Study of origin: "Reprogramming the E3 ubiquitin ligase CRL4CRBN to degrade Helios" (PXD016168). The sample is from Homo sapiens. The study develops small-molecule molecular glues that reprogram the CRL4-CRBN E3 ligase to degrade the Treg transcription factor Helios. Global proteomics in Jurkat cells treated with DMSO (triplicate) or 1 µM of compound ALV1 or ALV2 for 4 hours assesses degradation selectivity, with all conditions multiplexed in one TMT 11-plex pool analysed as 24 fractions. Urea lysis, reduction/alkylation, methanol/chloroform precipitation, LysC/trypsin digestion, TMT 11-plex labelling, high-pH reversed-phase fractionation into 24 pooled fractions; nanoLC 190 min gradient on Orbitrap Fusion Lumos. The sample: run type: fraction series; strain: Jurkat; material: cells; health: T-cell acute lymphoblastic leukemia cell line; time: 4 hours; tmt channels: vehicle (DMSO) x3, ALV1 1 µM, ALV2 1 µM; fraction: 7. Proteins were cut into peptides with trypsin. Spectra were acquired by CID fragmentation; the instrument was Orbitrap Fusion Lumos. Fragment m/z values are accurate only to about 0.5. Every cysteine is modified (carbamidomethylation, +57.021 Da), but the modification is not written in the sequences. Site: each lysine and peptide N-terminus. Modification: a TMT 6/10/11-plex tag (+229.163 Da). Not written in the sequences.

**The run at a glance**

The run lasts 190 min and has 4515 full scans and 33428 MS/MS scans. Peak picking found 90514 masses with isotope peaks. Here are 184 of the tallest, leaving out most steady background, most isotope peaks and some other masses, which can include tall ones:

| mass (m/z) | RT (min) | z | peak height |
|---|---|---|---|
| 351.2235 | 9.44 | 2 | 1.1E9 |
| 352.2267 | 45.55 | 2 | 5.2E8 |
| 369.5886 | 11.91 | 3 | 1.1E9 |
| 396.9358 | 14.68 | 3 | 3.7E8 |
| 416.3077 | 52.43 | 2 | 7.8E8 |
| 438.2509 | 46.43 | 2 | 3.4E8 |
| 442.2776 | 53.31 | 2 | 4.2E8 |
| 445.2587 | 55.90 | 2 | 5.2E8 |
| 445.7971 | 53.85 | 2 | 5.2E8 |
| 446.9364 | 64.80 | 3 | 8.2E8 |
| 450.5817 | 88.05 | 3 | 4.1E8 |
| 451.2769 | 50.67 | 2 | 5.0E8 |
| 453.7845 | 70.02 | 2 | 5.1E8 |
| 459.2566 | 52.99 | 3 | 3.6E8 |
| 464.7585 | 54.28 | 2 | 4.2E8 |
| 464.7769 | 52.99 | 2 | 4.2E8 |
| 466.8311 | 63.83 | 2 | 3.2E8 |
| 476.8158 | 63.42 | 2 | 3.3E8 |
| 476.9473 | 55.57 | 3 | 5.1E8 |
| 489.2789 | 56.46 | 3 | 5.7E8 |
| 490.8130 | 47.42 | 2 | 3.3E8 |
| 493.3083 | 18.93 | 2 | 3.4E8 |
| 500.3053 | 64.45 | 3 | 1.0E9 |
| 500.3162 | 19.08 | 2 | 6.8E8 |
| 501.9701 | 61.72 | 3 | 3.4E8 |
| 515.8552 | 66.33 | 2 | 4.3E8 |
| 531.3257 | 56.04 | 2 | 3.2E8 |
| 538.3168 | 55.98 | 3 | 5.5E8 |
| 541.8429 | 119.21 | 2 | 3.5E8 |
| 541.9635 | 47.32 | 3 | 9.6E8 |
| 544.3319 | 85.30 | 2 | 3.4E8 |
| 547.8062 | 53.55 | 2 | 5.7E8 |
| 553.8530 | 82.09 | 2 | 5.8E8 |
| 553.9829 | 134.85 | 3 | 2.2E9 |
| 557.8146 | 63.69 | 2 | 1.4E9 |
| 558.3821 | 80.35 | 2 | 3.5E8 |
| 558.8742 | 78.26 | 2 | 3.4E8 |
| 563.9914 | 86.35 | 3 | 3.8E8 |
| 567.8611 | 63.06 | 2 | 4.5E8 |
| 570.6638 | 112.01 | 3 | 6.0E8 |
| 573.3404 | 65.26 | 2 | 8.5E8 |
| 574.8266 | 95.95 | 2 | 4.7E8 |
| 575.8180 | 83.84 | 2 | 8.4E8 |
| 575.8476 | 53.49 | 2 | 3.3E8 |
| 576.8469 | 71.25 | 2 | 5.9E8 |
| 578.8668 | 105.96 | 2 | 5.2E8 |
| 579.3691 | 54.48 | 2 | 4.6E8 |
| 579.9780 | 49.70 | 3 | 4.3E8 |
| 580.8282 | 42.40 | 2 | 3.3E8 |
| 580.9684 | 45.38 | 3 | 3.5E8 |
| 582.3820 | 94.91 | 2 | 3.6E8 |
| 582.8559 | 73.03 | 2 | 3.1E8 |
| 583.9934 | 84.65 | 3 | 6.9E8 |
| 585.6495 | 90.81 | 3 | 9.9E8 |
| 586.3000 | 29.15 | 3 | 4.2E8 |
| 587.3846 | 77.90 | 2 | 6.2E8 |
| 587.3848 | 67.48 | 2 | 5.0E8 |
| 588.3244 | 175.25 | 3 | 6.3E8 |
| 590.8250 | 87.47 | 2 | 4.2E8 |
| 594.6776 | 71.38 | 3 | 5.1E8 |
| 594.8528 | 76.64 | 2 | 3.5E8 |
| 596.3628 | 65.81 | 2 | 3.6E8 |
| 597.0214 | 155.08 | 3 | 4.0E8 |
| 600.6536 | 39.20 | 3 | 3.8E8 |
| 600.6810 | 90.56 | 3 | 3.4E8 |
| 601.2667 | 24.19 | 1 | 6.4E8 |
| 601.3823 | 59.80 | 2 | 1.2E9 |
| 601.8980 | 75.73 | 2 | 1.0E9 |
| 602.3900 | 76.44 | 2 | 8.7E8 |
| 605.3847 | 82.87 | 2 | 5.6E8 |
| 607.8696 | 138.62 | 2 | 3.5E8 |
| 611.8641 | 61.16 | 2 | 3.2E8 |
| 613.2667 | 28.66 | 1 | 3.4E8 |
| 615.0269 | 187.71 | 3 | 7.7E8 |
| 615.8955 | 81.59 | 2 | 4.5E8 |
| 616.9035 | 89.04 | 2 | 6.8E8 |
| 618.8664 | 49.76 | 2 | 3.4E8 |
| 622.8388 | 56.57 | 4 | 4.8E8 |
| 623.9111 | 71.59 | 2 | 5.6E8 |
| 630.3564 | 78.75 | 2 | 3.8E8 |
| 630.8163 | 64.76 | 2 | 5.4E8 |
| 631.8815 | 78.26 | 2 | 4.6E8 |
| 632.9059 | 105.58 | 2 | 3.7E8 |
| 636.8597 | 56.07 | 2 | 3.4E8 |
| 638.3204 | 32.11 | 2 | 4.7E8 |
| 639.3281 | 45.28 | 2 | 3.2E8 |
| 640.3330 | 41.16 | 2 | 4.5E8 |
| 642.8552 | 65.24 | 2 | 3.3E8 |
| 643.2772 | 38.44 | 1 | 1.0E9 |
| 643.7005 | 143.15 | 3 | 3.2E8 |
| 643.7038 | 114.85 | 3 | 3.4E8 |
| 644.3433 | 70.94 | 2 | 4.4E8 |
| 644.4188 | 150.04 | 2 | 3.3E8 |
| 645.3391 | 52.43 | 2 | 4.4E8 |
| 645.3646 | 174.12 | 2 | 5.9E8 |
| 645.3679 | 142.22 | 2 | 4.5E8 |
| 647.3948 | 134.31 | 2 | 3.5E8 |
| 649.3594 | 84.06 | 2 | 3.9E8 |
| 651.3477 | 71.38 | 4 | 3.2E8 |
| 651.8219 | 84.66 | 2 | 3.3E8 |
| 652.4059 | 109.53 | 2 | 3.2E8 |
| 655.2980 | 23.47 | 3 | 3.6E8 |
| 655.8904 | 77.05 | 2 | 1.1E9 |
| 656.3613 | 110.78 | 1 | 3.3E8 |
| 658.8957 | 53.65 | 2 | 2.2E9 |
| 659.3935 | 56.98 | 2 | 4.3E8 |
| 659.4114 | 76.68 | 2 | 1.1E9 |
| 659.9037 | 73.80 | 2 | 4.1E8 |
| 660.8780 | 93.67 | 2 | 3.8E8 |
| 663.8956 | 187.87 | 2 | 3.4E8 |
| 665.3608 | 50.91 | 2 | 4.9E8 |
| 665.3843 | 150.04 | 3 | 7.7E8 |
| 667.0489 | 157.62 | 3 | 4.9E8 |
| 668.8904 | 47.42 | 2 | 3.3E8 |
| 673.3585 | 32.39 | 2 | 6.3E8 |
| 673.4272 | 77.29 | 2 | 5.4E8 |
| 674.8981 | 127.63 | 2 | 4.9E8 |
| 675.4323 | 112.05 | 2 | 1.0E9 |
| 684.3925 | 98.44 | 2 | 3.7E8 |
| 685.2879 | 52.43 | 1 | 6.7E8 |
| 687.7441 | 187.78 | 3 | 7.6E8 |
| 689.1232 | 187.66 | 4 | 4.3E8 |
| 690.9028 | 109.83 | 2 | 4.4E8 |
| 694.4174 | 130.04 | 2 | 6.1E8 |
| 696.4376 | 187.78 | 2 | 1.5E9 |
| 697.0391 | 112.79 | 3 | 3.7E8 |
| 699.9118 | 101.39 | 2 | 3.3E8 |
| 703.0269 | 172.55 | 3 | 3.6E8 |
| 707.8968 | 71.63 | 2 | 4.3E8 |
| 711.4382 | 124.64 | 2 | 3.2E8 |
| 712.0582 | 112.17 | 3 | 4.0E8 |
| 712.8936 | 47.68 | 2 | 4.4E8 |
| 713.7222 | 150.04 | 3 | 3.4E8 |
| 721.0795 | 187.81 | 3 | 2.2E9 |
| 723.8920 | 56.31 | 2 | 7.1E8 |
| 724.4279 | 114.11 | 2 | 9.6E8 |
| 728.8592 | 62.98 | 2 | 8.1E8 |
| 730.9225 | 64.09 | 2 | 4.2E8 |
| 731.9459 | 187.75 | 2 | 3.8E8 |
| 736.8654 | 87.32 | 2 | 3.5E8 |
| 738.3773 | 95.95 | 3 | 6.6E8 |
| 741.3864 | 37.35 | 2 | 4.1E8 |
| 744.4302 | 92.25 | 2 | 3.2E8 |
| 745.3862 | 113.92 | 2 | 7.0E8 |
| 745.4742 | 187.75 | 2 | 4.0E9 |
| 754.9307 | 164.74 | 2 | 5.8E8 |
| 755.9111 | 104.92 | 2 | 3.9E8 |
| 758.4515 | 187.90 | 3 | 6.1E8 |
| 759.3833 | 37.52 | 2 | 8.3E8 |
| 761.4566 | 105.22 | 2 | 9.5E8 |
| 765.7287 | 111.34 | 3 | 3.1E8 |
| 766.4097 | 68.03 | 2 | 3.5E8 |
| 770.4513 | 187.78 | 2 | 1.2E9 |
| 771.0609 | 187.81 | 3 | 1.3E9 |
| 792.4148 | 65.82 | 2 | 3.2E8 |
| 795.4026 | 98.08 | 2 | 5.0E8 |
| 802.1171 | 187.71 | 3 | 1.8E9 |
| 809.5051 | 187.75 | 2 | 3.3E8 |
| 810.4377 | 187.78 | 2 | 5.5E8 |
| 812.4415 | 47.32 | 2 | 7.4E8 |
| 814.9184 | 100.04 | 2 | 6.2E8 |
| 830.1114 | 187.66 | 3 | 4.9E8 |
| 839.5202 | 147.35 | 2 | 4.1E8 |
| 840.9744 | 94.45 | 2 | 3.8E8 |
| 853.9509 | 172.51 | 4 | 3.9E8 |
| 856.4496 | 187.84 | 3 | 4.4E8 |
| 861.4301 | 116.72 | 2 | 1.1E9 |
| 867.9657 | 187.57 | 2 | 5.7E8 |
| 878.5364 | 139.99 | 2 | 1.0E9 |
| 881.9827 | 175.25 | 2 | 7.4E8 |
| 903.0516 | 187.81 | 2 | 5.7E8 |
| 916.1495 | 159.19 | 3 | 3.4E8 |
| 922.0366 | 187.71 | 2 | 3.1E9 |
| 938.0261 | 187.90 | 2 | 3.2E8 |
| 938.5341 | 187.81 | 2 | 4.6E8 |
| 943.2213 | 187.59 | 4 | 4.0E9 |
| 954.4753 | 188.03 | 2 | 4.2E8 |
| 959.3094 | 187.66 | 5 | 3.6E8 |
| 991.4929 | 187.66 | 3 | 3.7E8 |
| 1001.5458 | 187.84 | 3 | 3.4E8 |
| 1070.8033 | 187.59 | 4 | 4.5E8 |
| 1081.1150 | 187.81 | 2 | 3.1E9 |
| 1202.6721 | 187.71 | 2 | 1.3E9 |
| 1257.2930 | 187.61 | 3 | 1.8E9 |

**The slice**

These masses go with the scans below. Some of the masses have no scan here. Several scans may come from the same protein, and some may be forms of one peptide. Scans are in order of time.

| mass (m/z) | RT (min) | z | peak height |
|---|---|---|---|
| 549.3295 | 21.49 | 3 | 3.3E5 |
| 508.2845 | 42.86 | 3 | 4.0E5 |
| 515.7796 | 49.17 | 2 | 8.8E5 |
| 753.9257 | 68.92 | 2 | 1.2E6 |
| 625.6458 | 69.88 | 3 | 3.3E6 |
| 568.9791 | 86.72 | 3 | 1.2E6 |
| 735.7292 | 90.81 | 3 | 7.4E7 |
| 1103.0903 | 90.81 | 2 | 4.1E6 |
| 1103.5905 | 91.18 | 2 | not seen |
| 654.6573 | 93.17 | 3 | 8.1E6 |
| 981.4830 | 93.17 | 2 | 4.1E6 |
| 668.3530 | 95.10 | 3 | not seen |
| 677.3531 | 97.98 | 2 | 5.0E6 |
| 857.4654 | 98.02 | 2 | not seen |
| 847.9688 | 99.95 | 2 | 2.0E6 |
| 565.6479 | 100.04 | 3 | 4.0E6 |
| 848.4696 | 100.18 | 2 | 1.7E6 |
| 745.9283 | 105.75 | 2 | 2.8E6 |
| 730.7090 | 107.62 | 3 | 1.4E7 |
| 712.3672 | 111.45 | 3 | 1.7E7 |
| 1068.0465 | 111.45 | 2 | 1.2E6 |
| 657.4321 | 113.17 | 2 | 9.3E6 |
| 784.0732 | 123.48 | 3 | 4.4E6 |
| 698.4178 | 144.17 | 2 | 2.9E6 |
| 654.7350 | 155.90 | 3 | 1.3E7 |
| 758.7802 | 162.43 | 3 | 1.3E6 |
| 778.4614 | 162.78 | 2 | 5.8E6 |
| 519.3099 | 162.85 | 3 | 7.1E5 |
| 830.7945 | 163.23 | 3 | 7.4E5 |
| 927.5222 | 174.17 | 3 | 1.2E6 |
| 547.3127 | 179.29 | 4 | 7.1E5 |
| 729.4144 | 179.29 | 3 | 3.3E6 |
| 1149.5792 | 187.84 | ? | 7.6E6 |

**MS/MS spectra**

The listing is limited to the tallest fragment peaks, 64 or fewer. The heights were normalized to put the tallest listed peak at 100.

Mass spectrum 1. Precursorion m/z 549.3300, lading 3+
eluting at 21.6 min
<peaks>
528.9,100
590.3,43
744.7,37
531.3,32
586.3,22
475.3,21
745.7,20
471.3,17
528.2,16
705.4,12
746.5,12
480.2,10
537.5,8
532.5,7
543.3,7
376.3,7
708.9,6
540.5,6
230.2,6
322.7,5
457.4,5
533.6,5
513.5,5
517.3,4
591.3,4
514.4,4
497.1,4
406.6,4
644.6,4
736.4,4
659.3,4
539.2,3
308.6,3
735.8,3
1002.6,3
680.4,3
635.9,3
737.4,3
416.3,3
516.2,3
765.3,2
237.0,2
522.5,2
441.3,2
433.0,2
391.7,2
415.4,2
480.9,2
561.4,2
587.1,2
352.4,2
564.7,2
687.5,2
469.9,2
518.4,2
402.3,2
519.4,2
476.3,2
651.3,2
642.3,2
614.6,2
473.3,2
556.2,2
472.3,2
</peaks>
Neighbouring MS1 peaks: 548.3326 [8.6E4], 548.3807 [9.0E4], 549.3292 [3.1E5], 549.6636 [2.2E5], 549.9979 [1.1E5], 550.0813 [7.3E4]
Match: GKPAEN[Deamidated]DVK, confident
From: Ubiquitin-like domain-containing CTD phosphatase 1 (UBLCP1, Q8WVY7)
Fragment assignments:
376.3,y1
457.4,y2-H2O
471.3,b5^2
475.3,y2
476.3,y2 isotope
528.9,b6^2
586.3,b7^2
590.3,y3
591.3,y3 isotope
635.9,b8^2
644.6,b2
680.4,y8^2
705.4,y4
1002.6,y7

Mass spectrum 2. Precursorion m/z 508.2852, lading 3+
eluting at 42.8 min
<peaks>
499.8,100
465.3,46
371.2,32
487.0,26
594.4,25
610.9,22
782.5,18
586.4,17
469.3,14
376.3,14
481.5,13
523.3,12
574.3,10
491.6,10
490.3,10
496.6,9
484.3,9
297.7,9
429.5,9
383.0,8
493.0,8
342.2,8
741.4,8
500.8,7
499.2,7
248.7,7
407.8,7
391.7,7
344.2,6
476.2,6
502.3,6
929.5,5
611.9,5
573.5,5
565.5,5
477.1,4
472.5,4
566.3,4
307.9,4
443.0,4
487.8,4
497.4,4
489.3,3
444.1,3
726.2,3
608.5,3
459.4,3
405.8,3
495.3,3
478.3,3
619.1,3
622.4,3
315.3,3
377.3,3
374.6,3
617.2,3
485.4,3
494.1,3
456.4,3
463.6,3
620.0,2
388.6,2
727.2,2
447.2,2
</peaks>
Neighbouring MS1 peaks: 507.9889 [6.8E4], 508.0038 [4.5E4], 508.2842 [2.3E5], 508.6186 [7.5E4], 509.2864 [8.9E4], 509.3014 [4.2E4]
Match: AVDAPVM[Oxidation]AM[Oxidation]K, confident
From: PMS1 protein homolog 1 (PMS1, P54277)
Fragment assignments:
297.7,y3^2
342.2,b5^2
371.2,y4^2
376.3,y1
377.3,y1 isotope
383.0,b6-H2O^2
391.7,b6^2
465.3,b7^2
469.3,y6^2
523.3,y2
574.3,b9^2
586.4,b4
594.4,y3
741.4,y4
782.5,b6
929.5,b7

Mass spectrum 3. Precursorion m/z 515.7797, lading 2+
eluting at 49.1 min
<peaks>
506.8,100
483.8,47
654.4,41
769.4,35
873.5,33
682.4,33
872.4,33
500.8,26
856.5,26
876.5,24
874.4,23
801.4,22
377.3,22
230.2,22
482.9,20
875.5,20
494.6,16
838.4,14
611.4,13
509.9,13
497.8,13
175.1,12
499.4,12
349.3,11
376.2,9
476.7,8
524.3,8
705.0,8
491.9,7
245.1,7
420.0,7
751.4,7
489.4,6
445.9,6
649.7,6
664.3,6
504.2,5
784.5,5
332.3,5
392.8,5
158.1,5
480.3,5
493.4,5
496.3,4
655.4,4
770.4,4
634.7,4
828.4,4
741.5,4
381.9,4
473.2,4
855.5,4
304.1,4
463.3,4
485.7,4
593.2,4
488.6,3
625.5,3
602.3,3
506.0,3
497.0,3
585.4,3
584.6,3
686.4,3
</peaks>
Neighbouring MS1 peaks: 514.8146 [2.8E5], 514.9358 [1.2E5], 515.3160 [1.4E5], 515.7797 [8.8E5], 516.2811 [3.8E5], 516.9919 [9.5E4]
Match: FFSASSR, confident
From: Rab5 GDP/GTP exchange factor (RABGEF1, Q9UJ41)
Fragment assignments:
158.1,y1-NH3
175.1,y1
349.3,y3 or a1
377.3,b1
496.3,a2
506.8,precursor-H2O^2
524.3,b2
611.4,b3
654.4,y6
655.4,y6 isotope
664.3,b4-H2O
682.4,b4
741.5,a5
751.4,b5-H2O
769.4,b5
770.4,b5 isotope
828.4,a6
838.4,b6-H2O
856.5,b6

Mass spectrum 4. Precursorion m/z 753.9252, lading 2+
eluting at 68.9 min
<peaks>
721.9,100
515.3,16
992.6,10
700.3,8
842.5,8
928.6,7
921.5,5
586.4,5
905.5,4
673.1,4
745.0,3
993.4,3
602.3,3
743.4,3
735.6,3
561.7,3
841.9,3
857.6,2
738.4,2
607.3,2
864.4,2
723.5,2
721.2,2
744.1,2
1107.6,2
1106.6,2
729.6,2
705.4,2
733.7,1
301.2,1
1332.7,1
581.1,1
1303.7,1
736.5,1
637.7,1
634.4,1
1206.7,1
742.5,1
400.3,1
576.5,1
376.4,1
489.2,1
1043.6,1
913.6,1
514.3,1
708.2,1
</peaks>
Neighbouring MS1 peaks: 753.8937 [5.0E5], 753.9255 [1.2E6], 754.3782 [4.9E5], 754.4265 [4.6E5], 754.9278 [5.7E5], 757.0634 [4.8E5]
Match: AVDAPVMAM[Oxidation]K, leaning; or AVDAPVM[Oxidation]AMK, doubtful
From: PMS1 protein homolog 1 (PMS1, P54277)
Fragment assignments for the leading candidate:
515.3,b3
586.4,b4
745.0,precursor-H2O^2
921.5,y6
992.6,y7
993.4,y7 isotope

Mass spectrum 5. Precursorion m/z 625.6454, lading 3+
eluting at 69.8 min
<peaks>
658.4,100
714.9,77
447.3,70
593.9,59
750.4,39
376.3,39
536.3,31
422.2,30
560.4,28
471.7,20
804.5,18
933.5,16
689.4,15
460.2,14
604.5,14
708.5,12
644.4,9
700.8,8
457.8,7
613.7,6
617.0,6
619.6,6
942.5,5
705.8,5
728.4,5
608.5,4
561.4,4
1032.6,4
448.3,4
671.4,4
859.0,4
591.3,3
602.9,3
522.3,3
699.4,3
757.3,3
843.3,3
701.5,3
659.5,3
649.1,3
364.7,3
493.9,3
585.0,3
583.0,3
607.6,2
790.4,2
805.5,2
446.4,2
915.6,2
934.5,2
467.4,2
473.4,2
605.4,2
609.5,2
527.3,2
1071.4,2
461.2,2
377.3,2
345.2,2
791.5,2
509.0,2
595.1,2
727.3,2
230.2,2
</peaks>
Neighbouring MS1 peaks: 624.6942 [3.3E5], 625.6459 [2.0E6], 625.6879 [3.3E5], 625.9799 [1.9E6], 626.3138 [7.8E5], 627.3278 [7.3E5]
Match: DDMHDVEDELAK, confident
From: Gamma-adducin (ADD3, Q9UEY8)
Fragment assignments:
345.2,b1
364.7,b4^2
376.3,y1
377.3,y1 isotope
422.2,b5^2
447.3,y2
448.3,y2 isotope
460.2,b2
461.2,b2 isotope
467.4,y6^2
471.7,b6^2
536.3,b7^2
560.4,y3
561.4,y3 isotope
591.3,b3
593.9,b8^2
658.4,b9^2
671.4,y4-H2O
689.4,y4
699.4,y10-H2O^2
708.5,y10^2
714.9,b10^2
728.4,b4
750.4,b11^2
804.5,y5
805.5,y5 isotope
843.3,b5
933.5,y6
934.5,y6 isotope
942.5,b6
1032.6,y7
1071.4,b7

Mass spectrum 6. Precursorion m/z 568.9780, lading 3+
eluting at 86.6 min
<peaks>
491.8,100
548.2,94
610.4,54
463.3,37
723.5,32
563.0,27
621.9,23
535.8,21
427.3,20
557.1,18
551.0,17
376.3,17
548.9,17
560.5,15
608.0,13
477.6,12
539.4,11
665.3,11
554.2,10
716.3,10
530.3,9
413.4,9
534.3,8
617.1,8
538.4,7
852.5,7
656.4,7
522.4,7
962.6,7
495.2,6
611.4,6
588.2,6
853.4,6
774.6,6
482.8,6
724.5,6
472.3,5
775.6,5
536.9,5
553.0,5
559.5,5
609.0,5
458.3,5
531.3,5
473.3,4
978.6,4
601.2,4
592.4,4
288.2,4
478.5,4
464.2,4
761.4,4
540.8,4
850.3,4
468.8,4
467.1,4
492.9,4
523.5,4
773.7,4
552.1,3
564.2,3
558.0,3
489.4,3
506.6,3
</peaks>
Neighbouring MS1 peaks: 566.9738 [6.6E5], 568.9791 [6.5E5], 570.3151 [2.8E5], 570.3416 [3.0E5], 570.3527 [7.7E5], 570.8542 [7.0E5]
Match: LEEN[Deamidated]HELFSK, confident
From: Gamma-adducin (ADD3, Q9UEY8)
Fragment assignments:
376.3,y1
463.3,y2
464.2,y2 isotope
472.3,b2
491.8,b6^2
539.4,b7-H2O^2
548.2,b7^2
553.0,y7^2
563.0,precursor-H2O^3
610.4,y3
611.4,y3 isotope
621.9,b8^2
665.3,b9^2
716.3,b4
723.5,y4
724.5,y4 isotope
852.5,y5

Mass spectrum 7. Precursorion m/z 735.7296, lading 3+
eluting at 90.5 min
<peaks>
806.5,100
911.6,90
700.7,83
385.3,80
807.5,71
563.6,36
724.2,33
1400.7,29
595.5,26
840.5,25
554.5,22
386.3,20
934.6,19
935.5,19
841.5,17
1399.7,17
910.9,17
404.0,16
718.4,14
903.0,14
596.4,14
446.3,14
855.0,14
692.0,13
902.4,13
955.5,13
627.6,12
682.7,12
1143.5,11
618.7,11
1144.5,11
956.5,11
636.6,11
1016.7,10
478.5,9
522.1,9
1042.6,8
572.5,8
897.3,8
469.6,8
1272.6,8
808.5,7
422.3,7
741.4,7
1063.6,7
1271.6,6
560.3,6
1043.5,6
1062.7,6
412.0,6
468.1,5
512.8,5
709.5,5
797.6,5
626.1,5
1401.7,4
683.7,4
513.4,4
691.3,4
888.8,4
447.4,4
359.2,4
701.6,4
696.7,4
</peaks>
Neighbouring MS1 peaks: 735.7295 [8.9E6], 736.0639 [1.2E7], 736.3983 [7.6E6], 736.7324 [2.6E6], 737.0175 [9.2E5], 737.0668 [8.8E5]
Match: ESPPTVDSTQQPNPLPLR, confident
From: Pericentriolar material 1 protein (PCM1, Q15154)
Fragment assignments:
359.2,b1
385.3,y3
386.3,y3 isotope
404.0,y7^2
446.3,b2
447.4,b2 isotope
478.5,b7^2
563.6,b9-H2O^2
572.5,b9^2
595.5,y5
626.1,y11^2
627.6,b10-H2O^2
636.6,b10^2
700.7,b11^2
709.5,y6
741.4,b5
806.5,y7
840.5,b6
841.5,b6 isotope
910.9,b15^2
934.6,y8
955.5,b7
1042.6,b8
1043.5,b8 isotope
1062.7,y9
1143.5,b9
1271.6,b10
1399.7,b11

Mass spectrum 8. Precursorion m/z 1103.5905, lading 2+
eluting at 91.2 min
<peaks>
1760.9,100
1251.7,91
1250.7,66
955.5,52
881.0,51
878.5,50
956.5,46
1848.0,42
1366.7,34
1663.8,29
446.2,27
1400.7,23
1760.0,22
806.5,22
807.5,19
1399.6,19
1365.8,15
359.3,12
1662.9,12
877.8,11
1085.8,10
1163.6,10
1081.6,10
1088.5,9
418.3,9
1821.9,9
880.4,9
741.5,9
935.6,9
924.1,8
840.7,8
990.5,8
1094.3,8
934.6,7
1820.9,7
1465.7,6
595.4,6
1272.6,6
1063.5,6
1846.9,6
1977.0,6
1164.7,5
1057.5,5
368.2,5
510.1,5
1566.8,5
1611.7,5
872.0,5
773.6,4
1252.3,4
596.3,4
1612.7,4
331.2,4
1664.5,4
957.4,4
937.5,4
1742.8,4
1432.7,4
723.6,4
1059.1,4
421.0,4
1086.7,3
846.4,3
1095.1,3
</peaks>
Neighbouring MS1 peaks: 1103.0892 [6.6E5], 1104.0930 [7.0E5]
Relative to scan 7, the neutral mass is about 1.00 Da heavier. Shared peaks include scan 7's b1, b2, b5, b7, y5, y7 and y8.
Match: ESPPTVDSTQ[Deamidated]QPNPLPLR, tentative; or ESPPTVDSTQQPN[Deamidated]PLPLR, doubtful
From: Pericentriolar material 1 protein (PCM1, Q15154)
Fragment assignments for the leading candidate:
331.2,a1
359.3,b1
368.2,y3-NH3
418.3,a2
446.2,b2
595.4,y5
741.5,b5
806.5,y7
872.0,y16-H2O^2
881.0,y16^2
934.6,y8
937.5,b7-H2O
955.5,b7
1063.5,y9
1251.7,y11
1272.6,b10
1366.7,y12
1400.7,b11
1465.7,y13
1566.8,y14
1611.7,b13
1612.7,b13 isotope
1663.8,y15
1742.8,y16-H2O
1760.9,y16
1821.9,b15
1848.0,y17

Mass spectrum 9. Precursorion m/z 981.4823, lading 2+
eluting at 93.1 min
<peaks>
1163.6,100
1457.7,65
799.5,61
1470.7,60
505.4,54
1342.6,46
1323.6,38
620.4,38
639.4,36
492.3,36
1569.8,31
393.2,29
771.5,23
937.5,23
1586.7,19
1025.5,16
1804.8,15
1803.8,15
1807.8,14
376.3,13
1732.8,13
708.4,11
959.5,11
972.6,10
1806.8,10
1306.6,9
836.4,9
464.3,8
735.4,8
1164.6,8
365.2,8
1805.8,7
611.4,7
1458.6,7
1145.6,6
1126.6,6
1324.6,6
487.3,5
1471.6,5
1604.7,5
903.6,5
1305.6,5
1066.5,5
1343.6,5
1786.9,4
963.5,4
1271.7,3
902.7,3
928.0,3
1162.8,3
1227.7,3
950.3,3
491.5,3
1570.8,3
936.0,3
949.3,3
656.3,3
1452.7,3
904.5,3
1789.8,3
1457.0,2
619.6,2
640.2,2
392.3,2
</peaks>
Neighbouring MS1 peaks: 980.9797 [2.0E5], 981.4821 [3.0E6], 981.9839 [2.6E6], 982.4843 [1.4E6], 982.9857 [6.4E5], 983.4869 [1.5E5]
Match: YVFCPETTDDEK, confident
From: Rab5 GDP/GTP exchange factor (RABGEF1, Q9UJ41)
Fragment assignments:
365.2,a1
376.3,y1
393.2,b1
464.3,a2
487.3,y2-H2O
492.3,b2
505.4,y2
611.4,a3
620.4,y3
639.4,b3
735.4,y4
771.5,a4
799.5,b4
836.4,y5
937.5,y6
972.6,precursor-H2O^2
1025.5,b6
1066.5,y7
1126.6,b7
1145.6,y8-H2O
1163.6,y8
1164.6,y8 isotope
1227.7,b8
1305.6,y9-H2O
1306.6,y9-NH3
1323.6,y9
1342.6,b9
1343.6,b9 isotope
1452.7,y10-H2O
1457.7,b10
1458.6,b10 isotope
1470.7,y10
1471.6,y10 isotope
1569.8,y11
1570.8,y11 isotope
1586.7,b11

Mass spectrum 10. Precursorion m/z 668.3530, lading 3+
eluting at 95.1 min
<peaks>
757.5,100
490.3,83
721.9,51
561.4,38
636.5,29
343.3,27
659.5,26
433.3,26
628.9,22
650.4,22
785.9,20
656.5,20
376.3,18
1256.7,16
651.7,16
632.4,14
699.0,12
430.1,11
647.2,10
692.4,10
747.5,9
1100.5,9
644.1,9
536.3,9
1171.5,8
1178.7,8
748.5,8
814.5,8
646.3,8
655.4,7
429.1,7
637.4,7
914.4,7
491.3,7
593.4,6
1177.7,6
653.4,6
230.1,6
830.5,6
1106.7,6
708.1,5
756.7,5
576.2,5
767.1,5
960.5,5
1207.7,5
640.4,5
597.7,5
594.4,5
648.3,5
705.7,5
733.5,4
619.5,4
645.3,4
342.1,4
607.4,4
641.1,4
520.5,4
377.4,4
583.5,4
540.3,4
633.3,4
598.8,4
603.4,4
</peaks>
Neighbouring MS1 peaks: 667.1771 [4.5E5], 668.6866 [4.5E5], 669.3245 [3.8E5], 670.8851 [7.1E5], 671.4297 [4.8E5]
Match: LPPSSQACDAWAGGK, confident
From: Diacylglycerol kinase theta (DGKQ, P52824)
Fragment assignments:
343.3,b1
376.3,y1
377.4,y1 isotope
433.3,y2
490.3,y3
491.3,y3 isotope
561.4,y4
593.4,b9^2
628.9,b10^2
647.2,y10^2
721.9,b11^2
747.5,y5
757.5,b12^2
785.9,b13^2
814.5,b14^2
1256.7,b10

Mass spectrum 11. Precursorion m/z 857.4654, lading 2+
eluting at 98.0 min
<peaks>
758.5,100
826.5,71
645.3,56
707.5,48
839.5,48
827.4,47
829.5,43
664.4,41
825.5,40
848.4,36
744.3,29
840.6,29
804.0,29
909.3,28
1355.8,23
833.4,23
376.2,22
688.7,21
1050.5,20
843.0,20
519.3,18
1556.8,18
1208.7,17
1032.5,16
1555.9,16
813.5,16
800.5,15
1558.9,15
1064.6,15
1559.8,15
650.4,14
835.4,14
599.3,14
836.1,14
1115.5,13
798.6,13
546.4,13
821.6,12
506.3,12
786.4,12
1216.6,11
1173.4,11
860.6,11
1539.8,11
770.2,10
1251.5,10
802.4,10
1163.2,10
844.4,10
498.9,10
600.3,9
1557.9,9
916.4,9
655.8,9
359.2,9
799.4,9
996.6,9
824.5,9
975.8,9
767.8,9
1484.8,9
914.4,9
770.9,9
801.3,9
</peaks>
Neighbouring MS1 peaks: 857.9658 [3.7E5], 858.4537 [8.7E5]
Match: EFGSGFPVSNSK, confident
From: Lysine-specific demethylase 5D (KDM5D, Q9BY66)
Fragment assignments:
359.2,b1
376.2,y1
506.3,b2
650.4,b4
664.4,y4
707.5,b5
848.4,precursor-H2O^2
860.6,y6
1032.5,b8-H2O
1050.5,b8
1064.6,y8
1208.7,y10
1251.5,b10
1355.8,y11

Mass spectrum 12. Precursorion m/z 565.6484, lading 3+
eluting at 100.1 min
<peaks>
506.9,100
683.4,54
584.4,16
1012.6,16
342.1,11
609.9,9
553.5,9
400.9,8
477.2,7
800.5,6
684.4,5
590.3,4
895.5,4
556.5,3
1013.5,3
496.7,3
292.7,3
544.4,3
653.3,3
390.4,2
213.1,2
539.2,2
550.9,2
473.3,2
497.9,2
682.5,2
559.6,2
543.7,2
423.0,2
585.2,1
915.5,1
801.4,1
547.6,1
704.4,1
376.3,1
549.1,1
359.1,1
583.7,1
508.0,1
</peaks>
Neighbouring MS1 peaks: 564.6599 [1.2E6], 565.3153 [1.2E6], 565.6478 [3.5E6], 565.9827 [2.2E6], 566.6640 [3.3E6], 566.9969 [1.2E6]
Match: EPQVPDPLLSSQR, confident
From: Rho GTPase-activating protein 30 (ARHGAP30, Q7Z6I6)
Fragment assignments:
292.7,b3^2
342.1,b4^2
390.4,y3
400.9,y7^2
477.2,y4
496.7,b7^2
506.9,y9^2
544.4,b8-H2O^2
553.5,b8^2
584.4,b3
585.2,b3 isotope
590.3,y5
609.9,b9^2
653.3,b10^2
683.4,b4
684.4,b4 isotope
800.5,y7
801.4,y7 isotope
895.5,b6
915.5,y8
1012.6,y9
1013.5,y9 isotope

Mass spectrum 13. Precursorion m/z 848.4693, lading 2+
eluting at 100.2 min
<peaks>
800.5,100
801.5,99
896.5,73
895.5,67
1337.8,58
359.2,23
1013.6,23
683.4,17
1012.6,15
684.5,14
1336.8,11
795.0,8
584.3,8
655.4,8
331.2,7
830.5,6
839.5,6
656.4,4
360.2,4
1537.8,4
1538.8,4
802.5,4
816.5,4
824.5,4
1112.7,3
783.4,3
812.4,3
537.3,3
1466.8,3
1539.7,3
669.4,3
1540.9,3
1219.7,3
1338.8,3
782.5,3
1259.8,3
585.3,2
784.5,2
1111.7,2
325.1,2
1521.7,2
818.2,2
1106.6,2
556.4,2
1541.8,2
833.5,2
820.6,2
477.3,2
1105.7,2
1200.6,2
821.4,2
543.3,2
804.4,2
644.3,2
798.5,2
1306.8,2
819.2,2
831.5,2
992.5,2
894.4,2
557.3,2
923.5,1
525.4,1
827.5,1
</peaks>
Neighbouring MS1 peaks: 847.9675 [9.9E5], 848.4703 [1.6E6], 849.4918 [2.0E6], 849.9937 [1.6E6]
Match: EPQVPDPLLSSQR selected as M+1, fairly confident
From: Rho GTPase-activating protein 30 (ARHGAP30, Q7Z6I6)
Fragment assignments:
331.2,a1
359.2,b1
360.2,b1 isotope
477.3,y4
584.3,b3
585.3,b3 isotope
655.4,a4
683.4,b4
782.5,y7-H2O
783.4,y7-NH3
800.5,y7
895.5,b6
992.5,b7
1012.6,y9
1105.7,b8
1111.7,y10
1336.8,y12

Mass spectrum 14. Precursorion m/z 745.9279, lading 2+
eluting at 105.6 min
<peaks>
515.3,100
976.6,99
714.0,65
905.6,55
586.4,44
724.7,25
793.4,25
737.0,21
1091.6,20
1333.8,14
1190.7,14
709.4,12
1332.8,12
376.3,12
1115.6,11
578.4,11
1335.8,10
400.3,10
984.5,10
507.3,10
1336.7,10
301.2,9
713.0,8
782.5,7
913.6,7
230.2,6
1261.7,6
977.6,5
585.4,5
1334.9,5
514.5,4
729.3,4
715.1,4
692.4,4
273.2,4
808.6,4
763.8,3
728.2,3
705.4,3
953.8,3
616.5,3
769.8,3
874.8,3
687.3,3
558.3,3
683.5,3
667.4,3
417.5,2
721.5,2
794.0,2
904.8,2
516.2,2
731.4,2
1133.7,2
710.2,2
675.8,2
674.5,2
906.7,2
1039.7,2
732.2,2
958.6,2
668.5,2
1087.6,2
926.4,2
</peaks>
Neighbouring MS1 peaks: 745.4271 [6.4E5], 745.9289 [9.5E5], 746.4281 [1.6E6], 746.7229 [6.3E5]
Against scan 2, this peptide measures about 31.99 Da lighter. The peaks in common include scan 2's b4, b6 and y1. Shifted by that mass: scan 2's y4 to 709.4.
Match: AVDAPVMAMK, confident
From: PMS1 protein homolog 1 (PMS1, P54277)
Fragment assignments:
273.2,a1
301.2,b1
376.3,y1
400.3,b2
507.3,y2
515.3,b3
516.2,b3 isotope
578.4,y3
586.4,b4
683.5,b5
692.4,y4-NH3
709.4,y4
710.2,y4 isotope
737.0,precursor-H2O^2
782.5,b6
808.6,y5
905.6,y6
906.7,y6 isotope
913.6,b7
958.6,y7-H2O
976.6,y7
977.6,y7 isotope
984.5,b8
1087.6,a9
1091.6,y8
1115.6,b9
1190.7,y9

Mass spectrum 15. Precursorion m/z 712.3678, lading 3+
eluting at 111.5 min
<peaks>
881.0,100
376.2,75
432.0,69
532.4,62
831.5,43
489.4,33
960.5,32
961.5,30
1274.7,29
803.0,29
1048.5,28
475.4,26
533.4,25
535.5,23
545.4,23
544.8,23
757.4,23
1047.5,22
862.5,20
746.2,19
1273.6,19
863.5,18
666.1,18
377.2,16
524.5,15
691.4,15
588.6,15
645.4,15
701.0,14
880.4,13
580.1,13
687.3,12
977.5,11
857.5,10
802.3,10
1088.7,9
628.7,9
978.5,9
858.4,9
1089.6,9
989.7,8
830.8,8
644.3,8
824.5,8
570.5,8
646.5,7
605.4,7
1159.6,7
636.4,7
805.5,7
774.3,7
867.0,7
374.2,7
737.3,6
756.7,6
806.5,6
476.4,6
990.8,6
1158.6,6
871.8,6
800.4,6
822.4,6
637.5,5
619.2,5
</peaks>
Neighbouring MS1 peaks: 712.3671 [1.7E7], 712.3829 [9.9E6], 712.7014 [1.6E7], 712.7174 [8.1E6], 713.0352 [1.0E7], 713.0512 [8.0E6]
Match: QEAESWSPDACLGVK, confident
From: Rab5 GDP/GTP exchange factor (RABGEF1, Q9UJ41)
Fragment assignments:
376.2,y1
377.2,y1 isotope
475.4,y2
476.4,y2 isotope
524.5,b7^2
532.4,y3
533.4,y3 isotope
544.8,y8^2
588.6,y9^2
645.4,y4
646.5,y4 isotope
666.1,b10^2
687.3,b4
757.4,b5-NH3
774.3,b5
802.3,b12^2
805.5,y5
830.8,b13^2
880.4,b14^2
960.5,b6
1047.5,b7
1088.7,y8
1158.6,y9-NH3

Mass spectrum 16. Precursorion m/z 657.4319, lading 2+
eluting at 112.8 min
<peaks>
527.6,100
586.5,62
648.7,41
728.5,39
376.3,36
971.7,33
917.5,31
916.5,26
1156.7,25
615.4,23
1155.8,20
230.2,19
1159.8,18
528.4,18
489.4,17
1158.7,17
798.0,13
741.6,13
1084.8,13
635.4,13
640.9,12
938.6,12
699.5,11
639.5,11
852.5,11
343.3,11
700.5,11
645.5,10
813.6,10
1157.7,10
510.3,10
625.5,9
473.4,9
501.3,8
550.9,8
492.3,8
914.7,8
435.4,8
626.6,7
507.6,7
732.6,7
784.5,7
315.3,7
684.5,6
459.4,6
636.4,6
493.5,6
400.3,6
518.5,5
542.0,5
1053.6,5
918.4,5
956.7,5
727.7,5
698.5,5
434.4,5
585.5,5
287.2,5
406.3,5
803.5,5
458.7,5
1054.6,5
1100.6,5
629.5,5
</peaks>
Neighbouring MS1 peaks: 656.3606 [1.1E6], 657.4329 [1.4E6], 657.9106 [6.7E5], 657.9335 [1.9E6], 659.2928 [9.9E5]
Match: IGTNLPLK, confident
From: Mitochondrial fission regulator 1-like (MTFR1L, Q9H019)
Fragment assignments:
315.3,a1
343.3,b1
376.3,y1
400.3,b2
473.4,a3
489.4,y2
501.3,b3
586.5,y3
615.4,b4
648.7,precursor-H2O^2
699.5,y4
728.5,b5
813.6,y5
914.7,y6
938.6,b7
971.7,y7

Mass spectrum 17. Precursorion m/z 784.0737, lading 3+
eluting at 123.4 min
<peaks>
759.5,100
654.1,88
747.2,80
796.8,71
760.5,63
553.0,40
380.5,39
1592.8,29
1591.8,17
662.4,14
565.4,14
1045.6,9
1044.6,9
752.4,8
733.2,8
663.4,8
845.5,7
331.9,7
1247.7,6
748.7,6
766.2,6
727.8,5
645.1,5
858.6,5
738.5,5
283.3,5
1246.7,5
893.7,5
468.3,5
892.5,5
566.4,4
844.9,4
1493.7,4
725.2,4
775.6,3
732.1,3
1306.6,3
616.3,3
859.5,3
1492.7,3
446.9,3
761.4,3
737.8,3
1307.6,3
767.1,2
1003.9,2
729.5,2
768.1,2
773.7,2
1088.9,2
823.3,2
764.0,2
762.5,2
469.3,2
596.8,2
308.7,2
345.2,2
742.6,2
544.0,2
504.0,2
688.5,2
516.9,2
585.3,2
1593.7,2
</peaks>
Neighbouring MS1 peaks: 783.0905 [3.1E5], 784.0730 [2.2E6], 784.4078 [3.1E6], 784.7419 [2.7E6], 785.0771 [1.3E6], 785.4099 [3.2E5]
Match: DRDLYPDSDWVPPPPPVR, confident
From: RNA-binding protein 15 (RBM15, Q96T37)
Fragment assignments:
283.3,y5^2
331.9,y6^2
380.5,y7^2
446.9,b5^2
468.3,y4
469.3,y4 isotope
553.0,b7^2
565.4,y5
566.4,y5 isotope
616.3,b3
654.1,b9^2
662.4,y6
663.4,y6 isotope
729.5,b4
737.8,b10-H2O^2
747.2,b10^2
759.5,y7
760.5,y7 isotope
796.8,b11^2
844.9,b12^2
858.6,y8
859.5,y8 isotope
892.5,b5
893.7,b13^2
1044.6,y9
1088.9,b17^2
1246.7,y11
1306.6,b9
1307.6,b9 isotope
1492.7,b10
1591.8,b11

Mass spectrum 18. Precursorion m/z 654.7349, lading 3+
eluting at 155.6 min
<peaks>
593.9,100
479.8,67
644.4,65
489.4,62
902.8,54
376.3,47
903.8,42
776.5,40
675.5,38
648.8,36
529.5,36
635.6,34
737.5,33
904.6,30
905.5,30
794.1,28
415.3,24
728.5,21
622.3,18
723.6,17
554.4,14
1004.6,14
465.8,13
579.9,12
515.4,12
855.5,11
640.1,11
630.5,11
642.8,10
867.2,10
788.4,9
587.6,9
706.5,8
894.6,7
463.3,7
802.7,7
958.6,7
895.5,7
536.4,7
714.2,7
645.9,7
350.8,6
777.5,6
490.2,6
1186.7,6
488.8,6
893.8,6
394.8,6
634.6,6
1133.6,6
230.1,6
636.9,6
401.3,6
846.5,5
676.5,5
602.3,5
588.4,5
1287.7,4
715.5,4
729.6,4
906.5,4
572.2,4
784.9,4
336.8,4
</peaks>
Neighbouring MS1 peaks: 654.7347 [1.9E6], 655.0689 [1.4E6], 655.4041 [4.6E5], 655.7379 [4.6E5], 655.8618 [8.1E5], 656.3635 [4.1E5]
Match: KIEEVETWLK, confident
From: Cell cycle checkpoint protein RAD17 (RAD17, O75943)
Fragment assignments:
350.8,b2^2
376.3,y1
415.3,b3^2
479.8,b4^2
489.4,y2
490.2,y2 isotope
529.5,b5^2
587.6,b1
593.9,b6^2
635.6,b7-H2O^2
644.4,b7^2
648.8,precursor-H2O^3
675.5,y3
676.5,y3 isotope
728.5,b8-H2O^2
737.5,b8^2
776.5,y4
777.5,y4 isotope
794.1,b9^2
958.6,b4
1004.6,y6
1133.6,y7
1186.7,b6
1287.7,b7

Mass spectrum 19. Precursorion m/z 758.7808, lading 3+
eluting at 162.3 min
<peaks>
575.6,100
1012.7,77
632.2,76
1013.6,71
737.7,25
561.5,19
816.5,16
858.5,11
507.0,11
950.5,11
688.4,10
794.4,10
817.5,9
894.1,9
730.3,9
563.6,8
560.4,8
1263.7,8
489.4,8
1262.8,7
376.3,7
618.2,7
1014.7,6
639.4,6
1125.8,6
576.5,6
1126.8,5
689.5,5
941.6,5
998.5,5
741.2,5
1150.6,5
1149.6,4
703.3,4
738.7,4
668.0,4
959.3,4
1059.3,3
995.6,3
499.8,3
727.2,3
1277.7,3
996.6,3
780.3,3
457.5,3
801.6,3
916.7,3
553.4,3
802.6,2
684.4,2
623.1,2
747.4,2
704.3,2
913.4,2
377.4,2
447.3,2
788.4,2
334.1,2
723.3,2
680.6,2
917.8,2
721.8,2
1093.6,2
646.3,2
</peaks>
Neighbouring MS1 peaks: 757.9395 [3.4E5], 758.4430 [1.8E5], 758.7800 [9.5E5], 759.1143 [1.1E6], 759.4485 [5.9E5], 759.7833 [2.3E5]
Match: ETENIPVHLPNIQALK, confident
From: Lysine-specific demethylase 5D (KDM5D, Q9BY66)
Fragment assignments:
376.3,y1
377.4,y1 isotope
489.4,y2
507.0,y7^2 or b7^2
560.4,y3
563.6,y8^2
575.6,b8^2
632.2,y9^2 or b9^2
688.4,y4
689.5,y4 isotope
703.3,b4
704.3,b4 isotope
730.3,y11^2
737.7,b11^2
794.4,b12^2
801.6,y5
816.5,b5
817.5,b5 isotope
858.5,b13^2
913.4,b6
950.5,b15^2
1012.7,y7
1125.8,y8
1149.6,b8

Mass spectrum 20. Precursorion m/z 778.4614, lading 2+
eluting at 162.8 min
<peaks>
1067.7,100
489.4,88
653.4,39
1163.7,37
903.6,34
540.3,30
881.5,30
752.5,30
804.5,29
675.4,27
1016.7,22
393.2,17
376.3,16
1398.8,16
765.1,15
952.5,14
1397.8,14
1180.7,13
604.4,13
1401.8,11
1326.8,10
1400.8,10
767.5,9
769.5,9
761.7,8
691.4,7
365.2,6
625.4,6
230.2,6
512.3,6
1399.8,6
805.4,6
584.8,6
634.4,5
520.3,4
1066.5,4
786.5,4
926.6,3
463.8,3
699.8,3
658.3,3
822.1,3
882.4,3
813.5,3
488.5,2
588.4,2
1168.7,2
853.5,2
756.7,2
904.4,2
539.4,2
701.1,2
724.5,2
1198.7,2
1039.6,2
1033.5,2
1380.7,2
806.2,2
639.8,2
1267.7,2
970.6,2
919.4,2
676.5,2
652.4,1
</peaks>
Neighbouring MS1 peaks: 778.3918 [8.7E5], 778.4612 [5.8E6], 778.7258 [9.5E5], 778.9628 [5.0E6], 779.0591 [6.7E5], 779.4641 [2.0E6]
Match: YFIVEADIK, confident
From: SKA complex subunit 1 (SKA1, Q96BD8)
Fragment assignments:
365.2,a1
376.3,y1
393.2,b1
489.4,y2
512.3,a2
540.3,b2
604.4,y3
625.4,a3
653.4,b3
675.4,y4
676.5,y4 isotope
724.5,a4
752.5,b4
769.5,precursor-H2O^2
786.5,y5-H2O
804.5,y5
805.4,y5 isotope
853.5,a5
881.5,b5
882.4,b5 isotope
903.6,y6
904.4,y6 isotope
952.5,b6
1016.7,y7
1067.7,b7
1163.7,y8
1180.7,b8

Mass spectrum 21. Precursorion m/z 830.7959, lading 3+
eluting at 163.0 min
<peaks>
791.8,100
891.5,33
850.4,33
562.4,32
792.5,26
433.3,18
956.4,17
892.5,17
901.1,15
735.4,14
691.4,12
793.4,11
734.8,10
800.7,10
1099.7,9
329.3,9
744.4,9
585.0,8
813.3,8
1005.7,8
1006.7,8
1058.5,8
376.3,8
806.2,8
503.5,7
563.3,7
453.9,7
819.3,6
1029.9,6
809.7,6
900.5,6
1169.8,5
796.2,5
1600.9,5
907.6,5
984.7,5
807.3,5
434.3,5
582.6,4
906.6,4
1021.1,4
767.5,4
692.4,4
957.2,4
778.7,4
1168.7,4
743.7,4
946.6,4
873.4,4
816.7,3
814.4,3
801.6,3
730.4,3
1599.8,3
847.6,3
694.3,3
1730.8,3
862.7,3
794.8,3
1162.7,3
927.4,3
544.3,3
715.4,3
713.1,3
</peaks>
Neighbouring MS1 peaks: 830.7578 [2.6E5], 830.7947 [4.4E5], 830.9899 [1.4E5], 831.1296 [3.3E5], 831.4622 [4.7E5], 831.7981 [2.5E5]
Match: VPPNGLVVYCGTIVTEEGK, confident
From: Eukaryotic peptide chain release factor subunit 1 (ETF1, P62495)
Fragment assignments:
329.3,b1
376.3,y1
433.3,y2
434.3,y2 isotope
544.3,y3-H2O
562.4,y3
563.3,y3 isotope
585.0,b9^2
691.4,y4
692.4,y4 isotope
694.3,b5
744.4,b12^2
791.8,b13-H2O^2
792.5,y5
793.4,y5 isotope
800.7,b13^2
850.4,b14^2
873.4,y6-H2O
891.5,y6
892.5,y6 isotope
900.5,b15^2
906.6,b7
984.7,y16^2
1005.7,b8
1162.7,y9
1168.7,b9
1599.8,b13

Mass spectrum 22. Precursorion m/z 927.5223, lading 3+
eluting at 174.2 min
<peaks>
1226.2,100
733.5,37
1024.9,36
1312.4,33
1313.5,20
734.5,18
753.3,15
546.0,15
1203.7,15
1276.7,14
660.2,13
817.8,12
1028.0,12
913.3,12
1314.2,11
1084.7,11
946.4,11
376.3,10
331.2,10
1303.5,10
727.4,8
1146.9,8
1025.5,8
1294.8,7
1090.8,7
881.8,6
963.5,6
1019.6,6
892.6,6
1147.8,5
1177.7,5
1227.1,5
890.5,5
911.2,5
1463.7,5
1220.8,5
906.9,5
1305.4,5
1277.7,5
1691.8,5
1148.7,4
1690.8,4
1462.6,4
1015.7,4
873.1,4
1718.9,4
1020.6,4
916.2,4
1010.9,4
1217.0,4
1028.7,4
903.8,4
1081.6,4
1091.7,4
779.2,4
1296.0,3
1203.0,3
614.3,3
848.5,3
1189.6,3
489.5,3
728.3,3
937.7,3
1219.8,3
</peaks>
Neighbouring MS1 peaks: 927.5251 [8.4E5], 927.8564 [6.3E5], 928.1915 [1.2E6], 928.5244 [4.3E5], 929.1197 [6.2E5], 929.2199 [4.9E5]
Match: TPWLYEQEGEVEKPFIK, confident
From: Pericentriolar material 1 protein (PCM1, Q15154)
Fragment assignments:
331.2,b1
376.3,y1
489.5,y2
546.0,y5^2
614.3,b3
660.2,y7^2
727.4,b4
728.3,b4 isotope
733.5,y4
734.5,y4 isotope
753.3,y9^2
817.8,y10^2 or y16^3
881.8,y11^2
890.5,b5
946.4,y12^2
1015.7,b13-H2O^2
1019.6,b6
1020.6,b6 isotope
1024.9,b13^2
1028.0,y13^2
1090.8,y5
1091.7,y5 isotope
1146.9,b15^2
1219.8,y6
1276.7,b8
1277.7,b8 isotope
1462.6,b10
1463.7,b10 isotope
1690.8,b12
1691.8,b12 isotope

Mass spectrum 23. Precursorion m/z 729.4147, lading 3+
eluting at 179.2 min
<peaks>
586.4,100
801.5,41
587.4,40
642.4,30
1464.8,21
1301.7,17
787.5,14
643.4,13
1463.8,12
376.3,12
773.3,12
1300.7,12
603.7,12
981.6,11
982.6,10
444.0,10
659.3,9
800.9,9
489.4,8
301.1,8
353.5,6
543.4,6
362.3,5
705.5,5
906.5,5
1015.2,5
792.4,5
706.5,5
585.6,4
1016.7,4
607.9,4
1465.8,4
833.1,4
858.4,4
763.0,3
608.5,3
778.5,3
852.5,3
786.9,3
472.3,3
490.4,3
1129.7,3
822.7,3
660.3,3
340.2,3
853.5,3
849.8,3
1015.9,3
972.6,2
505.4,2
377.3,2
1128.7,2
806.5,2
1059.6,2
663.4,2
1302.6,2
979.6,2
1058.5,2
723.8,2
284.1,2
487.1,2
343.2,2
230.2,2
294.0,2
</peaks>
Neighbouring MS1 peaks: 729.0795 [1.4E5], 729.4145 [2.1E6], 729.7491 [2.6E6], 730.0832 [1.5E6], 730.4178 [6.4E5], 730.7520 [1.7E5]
Match: LEAVPLEFGDYHPLK, confident
From: VPS35 endosomal protein-sorting factor-like (VPS35L, Q7Z3J2)
Fragment assignments:
343.2,b1
362.3,y4^2
376.3,y1
377.3,y1 isotope
444.0,y5^2
472.3,b2
489.4,y2
490.4,y2 isotope
543.4,b3
586.4,y3
587.4,y3 isotope
603.7,y8^2
642.4,b4
643.4,b4 isotope
659.3,y9-NH3^2 or y9-H2O^2
705.5,y4-H2O
773.3,y11^2
800.9,b12^2
822.7,y12^2
852.5,b6
981.6,b7
1058.5,y7
1128.7,b8
1300.7,b10
1463.8,b11

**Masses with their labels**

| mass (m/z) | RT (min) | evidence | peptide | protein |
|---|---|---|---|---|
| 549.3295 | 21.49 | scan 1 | GKPAEN[Deamidated]DVK | UBLCP1 |
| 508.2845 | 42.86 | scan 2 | AVDAPVM[Oxidation]AM[Oxidation]K | PMS1 |
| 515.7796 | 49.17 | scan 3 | FFSASSR | RABGEF1 |
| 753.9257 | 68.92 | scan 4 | AVDAPVMAM[Oxidation]K (site uncertain) | PMS1 |
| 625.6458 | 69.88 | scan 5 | DDMHDVEDELAK | ADD3 |
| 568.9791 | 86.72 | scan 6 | LEEN[Deamidated]HELFSK | ADD3 |
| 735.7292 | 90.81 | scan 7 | ESPPTVDSTQQPNPLPLR | PCM1 |
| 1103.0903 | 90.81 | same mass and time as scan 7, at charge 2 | ESPPTVDSTQQPNPLPLR | PCM1 |
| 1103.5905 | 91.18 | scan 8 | ESPPTVDSTQ[Deamidated]QPNPLPLR (uncertain) | PCM1 |
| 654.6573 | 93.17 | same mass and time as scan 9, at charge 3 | YVFCPETTDDEK | RABGEF1 |
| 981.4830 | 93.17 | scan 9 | YVFCPETTDDEK | RABGEF1 |
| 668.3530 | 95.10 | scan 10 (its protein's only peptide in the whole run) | LPPSSQACDAWAGGK | DGKQ (rests on one peptide) |
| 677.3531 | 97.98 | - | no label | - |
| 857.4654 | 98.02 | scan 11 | EFGSGFPVSNSK | KDM5D |
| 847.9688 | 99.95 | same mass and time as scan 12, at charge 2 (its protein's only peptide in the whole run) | EPQVPDPLLSSQR | ARHGAP30 (rests on one peptide) |
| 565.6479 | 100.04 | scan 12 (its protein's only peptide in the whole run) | EPQVPDPLLSSQR | ARHGAP30 (rests on one peptide) |
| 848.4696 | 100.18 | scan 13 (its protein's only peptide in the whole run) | EPQVPDPLLSSQR selected as M+1 | ARHGAP30 (rests on one peptide) |
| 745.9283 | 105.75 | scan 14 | AVDAPVMAMK | PMS1 |
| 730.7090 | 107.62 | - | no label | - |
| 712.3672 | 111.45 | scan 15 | QEAESWSPDACLGVK | RABGEF1 |
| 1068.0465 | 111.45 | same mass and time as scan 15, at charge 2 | QEAESWSPDACLGVK | RABGEF1 |
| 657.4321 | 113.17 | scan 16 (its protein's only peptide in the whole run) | IGTNLPLK | MTFR1L (rests on one peptide) |
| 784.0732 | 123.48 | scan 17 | DRDLYPDSDWVPPPPPVR | RBM15 |
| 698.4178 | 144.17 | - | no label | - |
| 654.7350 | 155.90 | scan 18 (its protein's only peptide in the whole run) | KIEEVETWLK | RAD17 (rests on one peptide) |
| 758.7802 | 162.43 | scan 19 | ETENIPVHLPNIQALK | KDM5D |
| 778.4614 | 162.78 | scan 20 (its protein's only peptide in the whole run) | YFIVEADIK | SKA1 (rests on one peptide) |
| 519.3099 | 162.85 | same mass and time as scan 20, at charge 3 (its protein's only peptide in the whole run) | YFIVEADIK | SKA1 (rests on one peptide) |
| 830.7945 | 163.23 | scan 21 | VPPNGLVVYCGTIVTEEGK | ETF1 |
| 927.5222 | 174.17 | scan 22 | TPWLYEQEGEVEKPFIK | PCM1 |
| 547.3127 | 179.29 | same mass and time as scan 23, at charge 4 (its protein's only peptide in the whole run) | LEAVPLEFGDYHPLK | VPS35L (rests on one peptide) |
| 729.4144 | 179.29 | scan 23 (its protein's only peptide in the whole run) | LEAVPLEFGDYHPLK | VPS35L (rests on one peptide) |
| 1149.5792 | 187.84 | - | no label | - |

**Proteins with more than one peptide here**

- Scans 3, 9 and 15: 3 peptides of Rab5 GDP/GTP exchange factor (RABGEF1, Q9UJ41). These scans cover residues 104-110, 222-233 and 394-408 of its 491 residues.
- Scans 5 and 6: 2 peptides of Gamma-adducin (ADD3, Q9UEY8). These scans cover residues 608-617 and 633-644 of its 706 residues.
- Scans 7, 8 and 22: 2 peptides of Pericentriolar material 1 protein (PCM1, Q15154). These scans cover residues 1209-1225 and 1890-1907 of its 2024 residues.
- Scans 11 and 19: 2 peptides of Lysine-specific demethylase 5D (KDM5D, Q9BY66). These scans cover residues 438-449 and 995-1010 of its 1539 residues.